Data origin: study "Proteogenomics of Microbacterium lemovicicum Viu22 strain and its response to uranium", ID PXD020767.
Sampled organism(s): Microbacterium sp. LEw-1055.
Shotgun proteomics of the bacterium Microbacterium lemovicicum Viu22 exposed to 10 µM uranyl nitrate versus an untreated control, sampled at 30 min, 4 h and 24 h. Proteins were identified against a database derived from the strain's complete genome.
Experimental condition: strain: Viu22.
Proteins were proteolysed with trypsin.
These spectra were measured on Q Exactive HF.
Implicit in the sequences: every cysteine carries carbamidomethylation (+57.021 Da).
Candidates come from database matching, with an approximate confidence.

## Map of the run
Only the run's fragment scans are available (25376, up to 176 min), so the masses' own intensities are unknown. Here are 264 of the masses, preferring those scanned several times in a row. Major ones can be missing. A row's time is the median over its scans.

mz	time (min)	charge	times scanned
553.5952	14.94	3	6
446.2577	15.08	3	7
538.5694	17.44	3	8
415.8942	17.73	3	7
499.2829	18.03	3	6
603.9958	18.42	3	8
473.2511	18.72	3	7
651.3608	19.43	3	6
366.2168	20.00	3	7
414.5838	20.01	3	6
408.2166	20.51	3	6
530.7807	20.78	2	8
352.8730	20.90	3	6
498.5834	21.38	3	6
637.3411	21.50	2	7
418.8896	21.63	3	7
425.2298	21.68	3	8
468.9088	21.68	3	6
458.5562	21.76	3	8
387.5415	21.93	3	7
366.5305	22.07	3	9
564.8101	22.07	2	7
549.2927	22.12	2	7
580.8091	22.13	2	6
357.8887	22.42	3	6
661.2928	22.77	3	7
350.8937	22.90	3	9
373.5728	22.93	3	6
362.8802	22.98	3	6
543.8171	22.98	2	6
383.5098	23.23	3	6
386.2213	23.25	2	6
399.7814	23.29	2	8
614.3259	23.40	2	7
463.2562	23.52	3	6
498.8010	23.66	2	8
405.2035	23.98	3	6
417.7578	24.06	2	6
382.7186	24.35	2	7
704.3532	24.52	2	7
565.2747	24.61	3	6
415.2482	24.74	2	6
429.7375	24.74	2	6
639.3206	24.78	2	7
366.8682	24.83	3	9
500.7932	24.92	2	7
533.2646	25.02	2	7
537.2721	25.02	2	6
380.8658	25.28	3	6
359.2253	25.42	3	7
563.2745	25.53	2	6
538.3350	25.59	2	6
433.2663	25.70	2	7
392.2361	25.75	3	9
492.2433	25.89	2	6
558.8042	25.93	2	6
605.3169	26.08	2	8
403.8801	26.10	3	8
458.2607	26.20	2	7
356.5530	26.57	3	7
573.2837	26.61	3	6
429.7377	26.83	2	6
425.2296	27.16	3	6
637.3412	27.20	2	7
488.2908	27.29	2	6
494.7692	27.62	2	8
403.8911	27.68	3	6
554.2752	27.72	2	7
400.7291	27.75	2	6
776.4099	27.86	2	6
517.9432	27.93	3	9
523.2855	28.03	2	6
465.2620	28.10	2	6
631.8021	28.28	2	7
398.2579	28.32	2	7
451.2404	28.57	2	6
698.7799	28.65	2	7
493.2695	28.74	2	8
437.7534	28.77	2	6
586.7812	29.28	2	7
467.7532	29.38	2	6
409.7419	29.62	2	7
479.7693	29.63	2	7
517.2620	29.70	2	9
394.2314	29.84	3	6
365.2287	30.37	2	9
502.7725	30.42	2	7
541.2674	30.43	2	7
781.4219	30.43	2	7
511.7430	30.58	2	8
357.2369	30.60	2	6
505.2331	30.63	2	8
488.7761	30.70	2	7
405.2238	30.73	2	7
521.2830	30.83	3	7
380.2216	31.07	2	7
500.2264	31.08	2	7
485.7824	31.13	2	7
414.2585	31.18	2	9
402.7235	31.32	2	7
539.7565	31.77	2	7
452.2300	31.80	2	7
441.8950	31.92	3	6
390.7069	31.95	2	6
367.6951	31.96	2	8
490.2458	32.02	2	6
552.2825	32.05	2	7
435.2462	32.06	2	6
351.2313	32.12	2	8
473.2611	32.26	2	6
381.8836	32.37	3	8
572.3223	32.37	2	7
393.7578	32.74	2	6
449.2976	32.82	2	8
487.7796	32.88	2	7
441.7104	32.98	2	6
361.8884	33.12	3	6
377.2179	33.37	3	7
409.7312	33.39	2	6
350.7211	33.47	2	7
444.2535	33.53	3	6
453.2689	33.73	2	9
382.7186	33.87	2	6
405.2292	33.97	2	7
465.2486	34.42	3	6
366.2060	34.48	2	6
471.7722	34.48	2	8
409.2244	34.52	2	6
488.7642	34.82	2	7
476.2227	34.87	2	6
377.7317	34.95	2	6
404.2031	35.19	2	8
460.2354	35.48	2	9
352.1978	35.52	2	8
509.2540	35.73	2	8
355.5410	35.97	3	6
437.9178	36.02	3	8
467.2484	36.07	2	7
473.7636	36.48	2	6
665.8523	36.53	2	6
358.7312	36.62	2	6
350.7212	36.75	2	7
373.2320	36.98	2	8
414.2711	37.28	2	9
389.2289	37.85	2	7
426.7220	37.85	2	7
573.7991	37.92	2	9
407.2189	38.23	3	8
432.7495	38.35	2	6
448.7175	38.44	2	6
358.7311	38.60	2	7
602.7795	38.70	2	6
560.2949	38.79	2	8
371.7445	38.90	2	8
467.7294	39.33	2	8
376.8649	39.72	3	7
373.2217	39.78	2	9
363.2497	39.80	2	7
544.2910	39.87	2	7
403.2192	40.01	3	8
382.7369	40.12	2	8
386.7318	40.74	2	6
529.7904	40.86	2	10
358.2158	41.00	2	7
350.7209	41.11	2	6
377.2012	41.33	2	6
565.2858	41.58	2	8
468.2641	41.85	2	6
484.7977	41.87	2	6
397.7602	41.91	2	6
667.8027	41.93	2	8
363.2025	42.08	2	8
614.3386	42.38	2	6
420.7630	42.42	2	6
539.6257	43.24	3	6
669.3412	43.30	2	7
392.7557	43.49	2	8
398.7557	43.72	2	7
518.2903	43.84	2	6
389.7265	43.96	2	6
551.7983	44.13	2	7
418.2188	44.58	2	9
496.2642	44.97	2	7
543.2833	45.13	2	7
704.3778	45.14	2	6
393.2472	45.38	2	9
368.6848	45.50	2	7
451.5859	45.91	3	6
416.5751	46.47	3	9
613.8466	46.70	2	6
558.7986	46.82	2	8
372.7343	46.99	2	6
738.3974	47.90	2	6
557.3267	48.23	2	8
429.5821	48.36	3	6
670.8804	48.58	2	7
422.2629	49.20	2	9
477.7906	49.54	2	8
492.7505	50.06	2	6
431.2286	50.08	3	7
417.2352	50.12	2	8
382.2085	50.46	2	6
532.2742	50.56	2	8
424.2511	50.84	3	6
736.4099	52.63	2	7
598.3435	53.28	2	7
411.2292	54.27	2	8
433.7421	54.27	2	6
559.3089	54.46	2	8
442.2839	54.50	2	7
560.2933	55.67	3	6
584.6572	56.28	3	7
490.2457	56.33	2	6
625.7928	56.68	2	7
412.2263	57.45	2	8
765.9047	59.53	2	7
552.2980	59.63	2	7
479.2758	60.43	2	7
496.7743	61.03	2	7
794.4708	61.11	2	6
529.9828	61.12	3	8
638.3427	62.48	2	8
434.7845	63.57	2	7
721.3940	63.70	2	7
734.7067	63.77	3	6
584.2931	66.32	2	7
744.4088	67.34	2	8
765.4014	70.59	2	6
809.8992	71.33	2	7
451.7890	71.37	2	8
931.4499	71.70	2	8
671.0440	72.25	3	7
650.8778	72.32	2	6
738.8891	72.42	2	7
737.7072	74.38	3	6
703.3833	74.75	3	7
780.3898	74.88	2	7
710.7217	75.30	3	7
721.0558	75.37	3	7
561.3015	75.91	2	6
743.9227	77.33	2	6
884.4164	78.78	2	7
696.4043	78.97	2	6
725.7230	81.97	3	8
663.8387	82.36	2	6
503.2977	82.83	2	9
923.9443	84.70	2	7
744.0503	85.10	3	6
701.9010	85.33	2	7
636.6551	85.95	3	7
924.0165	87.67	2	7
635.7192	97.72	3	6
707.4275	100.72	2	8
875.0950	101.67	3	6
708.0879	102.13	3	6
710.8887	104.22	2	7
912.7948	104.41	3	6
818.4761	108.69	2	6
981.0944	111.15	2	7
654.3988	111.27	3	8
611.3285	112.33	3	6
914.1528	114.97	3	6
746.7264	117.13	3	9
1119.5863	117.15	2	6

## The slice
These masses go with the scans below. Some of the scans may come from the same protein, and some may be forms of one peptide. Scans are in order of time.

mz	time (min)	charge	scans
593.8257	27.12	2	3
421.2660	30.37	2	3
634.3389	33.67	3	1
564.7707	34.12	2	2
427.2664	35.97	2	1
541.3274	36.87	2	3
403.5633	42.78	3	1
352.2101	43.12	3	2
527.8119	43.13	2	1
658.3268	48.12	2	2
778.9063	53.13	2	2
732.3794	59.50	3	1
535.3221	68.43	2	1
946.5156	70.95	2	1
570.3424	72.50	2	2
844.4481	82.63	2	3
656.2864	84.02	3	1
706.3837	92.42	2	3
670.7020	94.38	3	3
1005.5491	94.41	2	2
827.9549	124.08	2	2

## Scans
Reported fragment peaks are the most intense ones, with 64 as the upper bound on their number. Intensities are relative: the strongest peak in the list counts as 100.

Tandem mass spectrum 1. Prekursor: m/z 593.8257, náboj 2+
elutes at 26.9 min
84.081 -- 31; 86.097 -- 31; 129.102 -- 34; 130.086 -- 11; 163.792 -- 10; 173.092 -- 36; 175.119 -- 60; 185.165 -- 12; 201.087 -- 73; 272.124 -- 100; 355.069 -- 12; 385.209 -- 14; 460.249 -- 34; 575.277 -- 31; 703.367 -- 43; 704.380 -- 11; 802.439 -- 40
Hits:
1) AEALVKDAVDR (0.99)
Annotated peaks: K-NH3 immonium = 84.081; L/I immonium = 86.097; a2 = 173.092; y1 = 175.119; b2 = 201.087; b3 = 272.124; b4 = 385.209; y4 = 460.249; y5 = 575.277; y6 = 703.367; y7 = 802.439

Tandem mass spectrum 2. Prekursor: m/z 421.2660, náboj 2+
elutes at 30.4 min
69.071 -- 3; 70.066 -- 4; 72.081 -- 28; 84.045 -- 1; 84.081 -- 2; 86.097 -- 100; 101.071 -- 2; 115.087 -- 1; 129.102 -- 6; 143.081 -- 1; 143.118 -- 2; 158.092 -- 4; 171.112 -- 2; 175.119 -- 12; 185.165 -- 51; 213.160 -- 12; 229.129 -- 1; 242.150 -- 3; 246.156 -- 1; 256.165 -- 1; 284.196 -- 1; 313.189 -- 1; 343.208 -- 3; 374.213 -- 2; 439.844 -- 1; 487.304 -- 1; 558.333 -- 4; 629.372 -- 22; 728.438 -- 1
Hits:
1) IVAALQAR (0.99)
Annotated peaks: V immonium = 72.081; Q-NH3 immonium = 84.045; L/I immonium = 86.097; Q immonium = 101.071; int(AA-CO) = 115.087; int(AA) = 143.081; int(VA-CO) = 143.118; y1-NH3 = 158.092; int(VA) = 171.112; y1 = 175.119; a2 = 185.165; b2 = 213.160; y2-NH3 = 229.129; int(LQ) = 242.150; y2 = 246.156; int(AAL) = 256.165; b3 = 284.196; int(ALQ) = 313.189; y3 = 374.213; y5 = 558.333; y6 = 629.372; y7 = 728.438

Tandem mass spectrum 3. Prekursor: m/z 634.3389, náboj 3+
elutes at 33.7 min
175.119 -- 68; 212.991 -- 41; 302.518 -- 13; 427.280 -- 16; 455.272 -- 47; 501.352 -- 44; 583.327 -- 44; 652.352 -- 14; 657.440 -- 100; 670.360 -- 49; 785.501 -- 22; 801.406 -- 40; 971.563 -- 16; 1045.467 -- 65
Hits:
1) RGQIQSMEDAQGVKVVR (0.99)
Annotated peaks: y1 = 175.119; a4 = 427.280; b4 = 455.272; y4 = 501.352; b5 = 583.327; b6-H2O = 652.352; y6 = 657.440; b6 = 670.360; y7 = 785.501; b7 = 801.406; y9 = 971.563; b9 = 1045.467

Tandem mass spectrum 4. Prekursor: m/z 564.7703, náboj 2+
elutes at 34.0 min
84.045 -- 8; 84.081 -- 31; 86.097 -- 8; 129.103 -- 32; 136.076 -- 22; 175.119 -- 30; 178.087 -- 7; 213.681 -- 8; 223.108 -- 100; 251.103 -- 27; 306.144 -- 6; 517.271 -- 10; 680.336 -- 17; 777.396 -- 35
Hits:
1) SYTPYENVR (0.99)
Annotated peaks: E-H2O immonium = 84.045; Y immonium = 136.076; y1 = 175.119; a2 = 223.108; b2 = 251.103; y4 = 517.271; y5 = 680.336; y6 = 777.396

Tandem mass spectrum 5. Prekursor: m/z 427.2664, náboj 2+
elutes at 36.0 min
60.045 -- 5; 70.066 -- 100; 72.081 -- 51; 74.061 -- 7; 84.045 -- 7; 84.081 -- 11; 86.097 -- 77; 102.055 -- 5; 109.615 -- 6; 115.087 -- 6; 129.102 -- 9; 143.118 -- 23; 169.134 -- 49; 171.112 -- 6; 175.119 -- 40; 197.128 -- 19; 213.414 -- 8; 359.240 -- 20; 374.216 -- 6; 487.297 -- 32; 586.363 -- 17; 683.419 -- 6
Hits:
1) AVPVLQAR (0.99)
Annotated peaks: P immonium = 70.066; V immonium = 72.081; Q-NH3 immonium = 84.045; L/I immonium = 86.097; a2 = 143.118; int(VP-CO) = 169.134; b2 = 171.112; y1 = 175.119; int(VP) = 197.128; y3 = 374.216; y4 = 487.297; y5 = 586.363; y6 = 683.419

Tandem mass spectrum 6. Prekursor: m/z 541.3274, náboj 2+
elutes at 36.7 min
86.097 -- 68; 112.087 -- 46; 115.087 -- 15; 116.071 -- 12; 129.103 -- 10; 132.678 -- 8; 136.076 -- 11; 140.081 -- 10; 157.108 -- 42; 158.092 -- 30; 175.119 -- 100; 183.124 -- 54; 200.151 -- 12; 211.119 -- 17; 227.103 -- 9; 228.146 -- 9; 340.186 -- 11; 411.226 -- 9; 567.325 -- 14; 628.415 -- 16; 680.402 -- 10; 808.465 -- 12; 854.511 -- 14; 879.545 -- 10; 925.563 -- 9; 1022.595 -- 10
Hits:
1) RAPEILAGVR (0.99)
Annotated peaks: L/I immonium = 86.097; R-NH3 immonium = 112.087; y1-H2O = 157.108; y1-NH3 = 158.092; y1 = 175.119; a2 = 200.151; b2-NH3 = 211.119; int(PE) = 227.103; b2 = 228.146; int(PEI) = 340.186; int(APEI) = 411.226; b5 = 567.325; y6 = 628.415; b8 = 808.465; y8 = 854.511

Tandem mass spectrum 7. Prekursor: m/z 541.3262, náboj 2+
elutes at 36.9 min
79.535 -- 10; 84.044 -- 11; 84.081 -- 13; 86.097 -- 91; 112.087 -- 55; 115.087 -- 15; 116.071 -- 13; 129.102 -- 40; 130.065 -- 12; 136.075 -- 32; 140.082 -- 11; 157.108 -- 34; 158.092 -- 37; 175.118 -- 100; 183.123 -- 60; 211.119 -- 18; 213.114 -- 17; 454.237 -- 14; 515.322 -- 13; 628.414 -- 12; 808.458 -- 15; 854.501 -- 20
The same precursor as scan 6 and at about the same time. The peaks in common include scan 6's b8, y1, y6 and y8.
Hits:
1) RAPEILAGVR (0.99)
Annotated peaks: E-H2O immonium = 84.044; L/I immonium = 86.097; R-NH3 immonium = 112.087; y1-H2O = 157.108; y1-NH3 = 158.092; y1 = 175.118; b2-NH3 = 211.119; b4 = 454.237; y5 = 515.322; y6 = 628.414; b8 = 808.458; y8 = 854.501

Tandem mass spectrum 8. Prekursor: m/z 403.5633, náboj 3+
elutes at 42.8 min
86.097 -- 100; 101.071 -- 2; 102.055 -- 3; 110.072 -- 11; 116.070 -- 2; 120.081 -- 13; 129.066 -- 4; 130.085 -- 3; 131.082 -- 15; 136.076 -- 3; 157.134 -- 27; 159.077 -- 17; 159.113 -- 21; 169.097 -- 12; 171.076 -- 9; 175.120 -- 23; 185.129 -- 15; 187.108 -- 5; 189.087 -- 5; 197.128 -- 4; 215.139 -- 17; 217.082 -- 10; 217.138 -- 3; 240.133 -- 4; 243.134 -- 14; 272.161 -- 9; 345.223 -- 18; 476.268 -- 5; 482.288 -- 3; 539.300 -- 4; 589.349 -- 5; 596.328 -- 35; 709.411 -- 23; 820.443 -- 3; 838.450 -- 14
Hits:
1) VSALELGGHGIR (0.99)
Annotated peaks: L/I immonium = 86.097; E immonium = 102.055; H immonium = 110.072; int(SA-CO) = 131.082; int(AL-CO) = 157.134; int(SA) = 159.077; a2 = 159.113; b2-H2O = 169.097; y1 = 175.120; int(AL) = 185.129; b2 = 187.108; int(LE-CO) = 215.139; b3-H2O = 240.133; int(LE) = 243.134; int(SAL) = 272.161; y3 = 345.223; y9²⁺ = 476.268; y4 = 482.288; y5 = 539.300; y6 = 596.328; y7 = 709.411; y8-H2O = 820.443; y8 = 838.450

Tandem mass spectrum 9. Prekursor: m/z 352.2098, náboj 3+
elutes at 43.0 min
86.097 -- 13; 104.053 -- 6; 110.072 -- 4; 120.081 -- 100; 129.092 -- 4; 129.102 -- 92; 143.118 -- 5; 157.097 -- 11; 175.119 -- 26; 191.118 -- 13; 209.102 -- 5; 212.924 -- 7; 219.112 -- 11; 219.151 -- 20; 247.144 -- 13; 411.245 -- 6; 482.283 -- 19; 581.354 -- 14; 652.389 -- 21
Hits:
1) GVVFAVAHVR (0.99)
Annotated peaks: H immonium = 110.072; F immonium = 120.081; a2 = 129.102; b2 = 157.097; y1 = 175.119; int(FA-CO) = 191.118; int(AH) = 209.102; int(FA) = 219.112; int(VF-CO) = 219.151; int(VF) = 247.144; y3 = 411.245; y4 = 482.283; y5 = 581.354; y6 = 652.389

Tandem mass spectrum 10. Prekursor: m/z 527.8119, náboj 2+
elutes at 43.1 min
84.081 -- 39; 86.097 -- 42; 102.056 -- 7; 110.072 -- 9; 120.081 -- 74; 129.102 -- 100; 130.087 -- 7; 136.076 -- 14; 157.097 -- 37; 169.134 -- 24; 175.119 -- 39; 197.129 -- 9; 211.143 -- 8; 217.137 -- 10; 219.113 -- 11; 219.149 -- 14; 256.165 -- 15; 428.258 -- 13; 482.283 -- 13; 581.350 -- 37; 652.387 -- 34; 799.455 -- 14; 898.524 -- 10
The same neutral mass as scan 9, at another charge and at about the same time. The peaks in common include that scan's b2, y1, y4, y5 and y6.
Hits:
1) GVVFAVAHVR (0.99)
Annotated peaks: H immonium = 110.072; F immonium = 120.081; a2 = 129.102; b2 = 157.097; y1 = 175.119; int(FA) = 219.113; b3 = 256.165; y4 = 482.283; y5 = 581.350; y6 = 652.387; y7 = 799.455; y8 = 898.524

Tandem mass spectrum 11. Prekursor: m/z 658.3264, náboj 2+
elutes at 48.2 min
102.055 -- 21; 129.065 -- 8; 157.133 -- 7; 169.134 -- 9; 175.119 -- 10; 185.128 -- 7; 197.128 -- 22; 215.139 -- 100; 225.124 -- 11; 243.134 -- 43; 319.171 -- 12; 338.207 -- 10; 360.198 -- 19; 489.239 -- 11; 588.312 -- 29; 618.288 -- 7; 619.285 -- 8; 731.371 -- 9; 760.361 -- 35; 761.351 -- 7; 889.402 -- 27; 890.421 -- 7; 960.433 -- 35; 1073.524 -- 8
Hits:
1) ELLAEGDVEGAGR (0.99)
Annotated peaks: a1 = 102.055; int(GA) = 129.065; int(LA-CO) = 157.133; y1 = 175.119; int(LA) = 185.128; a2 = 215.139; b2-H2O = 225.124; b2 = 243.134; b3-H2O = 338.207; y4 = 360.198; y5 = 489.239; y6 = 588.312; y8 = 760.361; y9 = 889.402; y10 = 960.433; y11 = 1073.524

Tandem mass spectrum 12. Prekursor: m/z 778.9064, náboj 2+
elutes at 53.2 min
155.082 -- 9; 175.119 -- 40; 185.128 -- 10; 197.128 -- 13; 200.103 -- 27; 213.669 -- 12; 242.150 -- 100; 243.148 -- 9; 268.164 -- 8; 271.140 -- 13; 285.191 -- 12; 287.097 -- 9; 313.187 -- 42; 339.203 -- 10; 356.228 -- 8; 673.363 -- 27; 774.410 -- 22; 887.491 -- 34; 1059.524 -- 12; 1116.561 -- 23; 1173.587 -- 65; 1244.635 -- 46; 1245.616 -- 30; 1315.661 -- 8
Hits:
1) GALAAGGGDLTAAEQVR (0.99)
Annotated peaks: y1 = 175.119; int(AL) = 185.128; int(AAG) = 200.103; b3 = 242.150; a4 = 285.191; int(GGGD) = 287.097; b4 = 313.187; y6 = 673.363; y7 = 774.410; y8 = 887.491; y11 = 1116.561; y12 = 1173.587; y14 = 1315.661

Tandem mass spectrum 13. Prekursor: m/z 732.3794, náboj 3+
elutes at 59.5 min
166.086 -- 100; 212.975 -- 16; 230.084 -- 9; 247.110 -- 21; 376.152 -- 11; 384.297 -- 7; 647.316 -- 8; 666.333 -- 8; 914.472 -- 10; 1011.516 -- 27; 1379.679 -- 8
Hits:
1) VM[Oxidation]EAAGIKPAAEPPGIWDQAK (0.90)
Annotated peaks: b2 = 247.110; b3 = 376.152; y5 = 647.316; y8 = 914.472; y9 = 1011.516; y13 = 1379.679

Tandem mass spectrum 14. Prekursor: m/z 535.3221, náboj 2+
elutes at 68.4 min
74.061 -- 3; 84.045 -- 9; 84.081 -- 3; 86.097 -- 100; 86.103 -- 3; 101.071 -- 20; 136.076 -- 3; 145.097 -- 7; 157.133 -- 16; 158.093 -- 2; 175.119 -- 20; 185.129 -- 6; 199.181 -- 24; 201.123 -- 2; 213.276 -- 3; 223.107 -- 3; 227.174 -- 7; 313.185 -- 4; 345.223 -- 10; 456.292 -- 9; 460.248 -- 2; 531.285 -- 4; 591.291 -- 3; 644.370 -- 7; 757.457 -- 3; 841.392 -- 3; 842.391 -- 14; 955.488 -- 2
Hits:
1) ALQLLLQDR (0.95)
Annotated peaks: Q-NH3 immonium = 84.045; L/I immonium = 86.097; Q immonium = 101.071; a2 = 157.133; y1-NH3 = 158.093; y1 = 175.119; b2 = 185.129; b3 = 313.185; y4 = 531.285; y5 = 644.370; y6 = 757.457
Likely co-fragmented peptide: ILSYMDIGR, 2+, precursor 534.28. Ions: b2 = 227.174; y3 = 345.223; y4 = 460.248; y5 = 591.291; y7 = 841.392

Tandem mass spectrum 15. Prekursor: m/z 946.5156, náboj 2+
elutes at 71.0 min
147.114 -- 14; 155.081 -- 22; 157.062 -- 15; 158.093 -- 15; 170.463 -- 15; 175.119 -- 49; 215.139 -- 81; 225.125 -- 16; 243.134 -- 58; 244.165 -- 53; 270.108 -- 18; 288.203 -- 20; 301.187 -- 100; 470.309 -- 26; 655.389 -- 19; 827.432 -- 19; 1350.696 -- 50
Hits:
1) AADDAGRPVAVLVDLQGPK (0.60)
2) something unlisted (0.40)
Annotated peaks: y1 = 147.114; y2 = 244.165; y3 = 301.187; b14 = 1350.696

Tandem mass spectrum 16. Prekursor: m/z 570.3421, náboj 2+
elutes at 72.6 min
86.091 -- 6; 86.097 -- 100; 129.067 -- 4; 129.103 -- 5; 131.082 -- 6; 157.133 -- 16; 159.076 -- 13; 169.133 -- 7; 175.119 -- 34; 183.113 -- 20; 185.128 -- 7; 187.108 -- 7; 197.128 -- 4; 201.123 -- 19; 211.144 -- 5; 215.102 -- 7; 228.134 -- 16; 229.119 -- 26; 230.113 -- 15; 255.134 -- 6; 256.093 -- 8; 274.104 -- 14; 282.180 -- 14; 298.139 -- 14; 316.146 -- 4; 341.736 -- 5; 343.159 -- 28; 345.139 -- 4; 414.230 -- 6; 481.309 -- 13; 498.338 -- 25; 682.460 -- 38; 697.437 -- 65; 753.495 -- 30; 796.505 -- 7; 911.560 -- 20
Hits:
1) LDSAAIAPLIR (0.99)
Annotated peaks: L/I immonium = 86.097; int(SA-CO) = 131.082; int(AI-CO) = 157.133; int(SA) = 159.076; y1 = 175.119; int(AI) = 185.128; a2 = 201.123; int(PL) = 211.144; b2 = 229.119; int(SAA) = 230.113; int(DSA-H2O) = 256.093; int(DSA) = 274.104; int(IAP) = 282.180; b3-H2O = 298.139; b3 = 316.146; y6²⁺ = 341.736; int(DSAA) = 345.139; y4-NH3 = 481.309; y4 = 498.338; y6 = 682.460; y7 = 753.495; y9 = 911.560

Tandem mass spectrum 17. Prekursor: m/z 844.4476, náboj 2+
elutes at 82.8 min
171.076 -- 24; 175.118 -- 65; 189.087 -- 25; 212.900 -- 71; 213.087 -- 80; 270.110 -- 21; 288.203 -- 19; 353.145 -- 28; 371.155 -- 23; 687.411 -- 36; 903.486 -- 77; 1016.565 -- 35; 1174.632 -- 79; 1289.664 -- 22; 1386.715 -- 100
Hits:
1) STLPDGTLSESALGALR (0.99)
Annotated peaks: b2-H2O = 171.076; y1 = 175.118; b2 = 189.087; int(PD) = 213.087; int(PDG) = 270.110; y2 = 288.203; int(PDGT) = 371.155; y7 = 687.411; y9 = 903.486; y10 = 1016.565; y12 = 1174.632; y13 = 1289.664; y14 = 1386.715

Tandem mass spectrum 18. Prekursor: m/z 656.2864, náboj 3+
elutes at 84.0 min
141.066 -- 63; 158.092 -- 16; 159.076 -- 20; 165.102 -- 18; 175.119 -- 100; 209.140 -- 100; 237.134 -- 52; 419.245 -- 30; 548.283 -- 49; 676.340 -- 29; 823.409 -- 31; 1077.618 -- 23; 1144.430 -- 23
Hits:
1) ADDDRSPEEEFQELMR (0.90)
Annotated peaks: y1-NH3 = 158.092; a2 = 159.076; y1 = 175.119; y3 = 419.245; y4 = 548.283; y5 = 676.340; y6 = 823.409; b10 = 1144.430

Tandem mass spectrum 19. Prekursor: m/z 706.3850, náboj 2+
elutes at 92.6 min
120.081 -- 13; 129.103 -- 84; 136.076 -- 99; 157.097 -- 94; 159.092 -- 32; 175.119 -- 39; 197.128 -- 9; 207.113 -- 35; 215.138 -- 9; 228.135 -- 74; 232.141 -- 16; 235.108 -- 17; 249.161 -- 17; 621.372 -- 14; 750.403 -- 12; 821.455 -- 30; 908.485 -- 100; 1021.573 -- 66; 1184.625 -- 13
Hits:
1) GVAYLSAEYLLGR (0.99)
Annotated peaks: a2 = 129.103; Y immonium = 136.076; b2 = 157.097; y1 = 175.119; int(AY-CO) = 207.113; b3 = 228.135; y2 = 232.141; int(AY) = 235.108; y5 = 621.372; y7 = 821.455; y8 = 908.485; y9 = 1021.573; y10 = 1184.625

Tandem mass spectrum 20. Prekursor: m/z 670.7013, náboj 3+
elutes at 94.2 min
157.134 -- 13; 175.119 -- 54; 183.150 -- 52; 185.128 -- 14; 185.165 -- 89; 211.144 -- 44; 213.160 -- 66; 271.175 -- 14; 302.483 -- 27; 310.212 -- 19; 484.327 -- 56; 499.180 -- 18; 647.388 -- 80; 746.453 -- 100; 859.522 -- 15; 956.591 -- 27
Hits:
1) VILTPDNGDEPIVYPVLR (0.90)
Annotated peaks: y1 = 175.119; int(PI-CO) = 183.150; a2 = 185.165; int(PI) = 211.144; b2 = 213.160; y2-NH3 = 271.175; int(PIV) = 310.212; y4 = 484.327; int(PDNGD) = 499.180; y5 = 647.388; y6 = 746.453; y8 = 956.591

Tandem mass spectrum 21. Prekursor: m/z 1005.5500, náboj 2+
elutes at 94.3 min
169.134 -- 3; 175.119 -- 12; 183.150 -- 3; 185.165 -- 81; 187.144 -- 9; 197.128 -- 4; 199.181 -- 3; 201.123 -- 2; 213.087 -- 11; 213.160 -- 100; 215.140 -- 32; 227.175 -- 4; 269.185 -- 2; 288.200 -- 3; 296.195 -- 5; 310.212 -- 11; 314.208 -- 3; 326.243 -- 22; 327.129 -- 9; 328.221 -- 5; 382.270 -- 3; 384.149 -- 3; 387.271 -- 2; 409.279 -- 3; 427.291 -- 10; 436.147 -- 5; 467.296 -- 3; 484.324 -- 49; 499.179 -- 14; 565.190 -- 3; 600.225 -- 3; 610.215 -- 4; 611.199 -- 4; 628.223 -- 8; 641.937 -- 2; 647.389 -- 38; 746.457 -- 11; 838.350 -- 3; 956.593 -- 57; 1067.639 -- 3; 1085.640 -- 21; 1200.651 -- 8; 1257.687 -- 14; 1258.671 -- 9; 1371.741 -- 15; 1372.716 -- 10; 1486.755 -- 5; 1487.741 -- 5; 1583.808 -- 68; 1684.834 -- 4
Same neutral mass as scan 20, at another charge and at about the same time. Recurring here: that scan's b2, y1, y4, y5, y6 and y8.
Hits:
1) VILTPDNGDEPIVYPVLR (0.99)
Annotated peaks: int(PV-CO) = 169.134; y1 = 175.119; a2 = 185.165; int(LT-CO) = 187.144; int(PV) = 197.128; int(IL-CO) = 199.181; int(PD) = 213.087; b2 = 213.160; int(LT) = 215.140; int(IL) = 227.175; y2 = 288.200; int(PIV) = 310.212; b3 = 326.243; int(PDN) = 327.129; int(ILT) = 328.221; int(PDNG) = 384.149; y3 = 387.271; b4-H2O = 409.279; b4 = 427.291; y4-NH3 = 467.296; y4 = 484.324; int(PDNGD) = 499.179; int(PDNGDE) = 628.223; y5 = 647.389; y6 = 746.457; y8 = 956.593; y9 = 1085.640; y10 = 1200.651; y11 = 1257.687; y12 = 1371.741; y13 = 1486.755; y14 = 1583.808

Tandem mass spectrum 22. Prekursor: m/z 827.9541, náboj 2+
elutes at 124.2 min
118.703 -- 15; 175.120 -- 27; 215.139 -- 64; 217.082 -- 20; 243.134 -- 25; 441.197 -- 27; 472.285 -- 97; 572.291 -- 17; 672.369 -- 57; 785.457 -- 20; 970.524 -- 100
Hits:
1) ELTDLINALAEPLSR (0.99)
Annotated peaks: y1 = 175.120; a2 = 215.139; int(TD) = 217.082; b2 = 243.134; b4-H2O = 441.197; y4 = 472.285; b5 = 572.291; y6 = 672.369; y7 = 785.457; y9 = 970.524

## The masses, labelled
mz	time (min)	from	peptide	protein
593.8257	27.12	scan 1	AEALVKDAVDR	-
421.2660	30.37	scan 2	IVAALQAR	-
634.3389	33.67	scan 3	RGQIQSMEDAQGVKVVR	-
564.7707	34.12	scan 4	SYTPYENVR	Oligopeptidase B (A0A2T7WWQ9)
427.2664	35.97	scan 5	AVPVLQAR	-
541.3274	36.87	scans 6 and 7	RAPEILAGVR	-
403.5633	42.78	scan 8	VSALELGGHGIR	-
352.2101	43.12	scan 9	GVVFAVAHVR	Oligopeptidase B (A0A2T7WWQ9)
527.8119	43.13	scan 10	GVVFAVAHVR	Oligopeptidase B (A0A2T7WWQ9)
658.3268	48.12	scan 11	ELLAEGDVEGAGR	-
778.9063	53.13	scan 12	GALAAGGGDLTAAEQVR	-
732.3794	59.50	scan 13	VM[Oxidation]EAAGIKPAAEPPGIWDQAK	-
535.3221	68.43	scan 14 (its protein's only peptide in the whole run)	ALQLLLQDR	Enoyl-CoA hydratase (A0A2T7WWZ5) (rests on one peptide)
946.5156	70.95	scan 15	AADDAGRPVAVLVDLQGPK (uncertain)	-
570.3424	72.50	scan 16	LDSAAIAPLIR	-
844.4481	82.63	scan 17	STLPDGTLSESALGALR	-
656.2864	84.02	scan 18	ADDDRSPEEEFQELMR	-
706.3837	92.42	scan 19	GVAYLSAEYLLGR	-
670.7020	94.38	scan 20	VILTPDNGDEPIVYPVLR	-
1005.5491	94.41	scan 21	VILTPDNGDEPIVYPVLR	-
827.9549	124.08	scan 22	ELTDLINALAEPLSR	-

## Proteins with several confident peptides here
- Scans 4, 9 and 10: 2 peptides of Oligopeptidase B (DC432_02015, A0A2T7WWQ9, Microbacterium testaceum). These scans cover residues 499-508 and 620-628 of its 704 residues.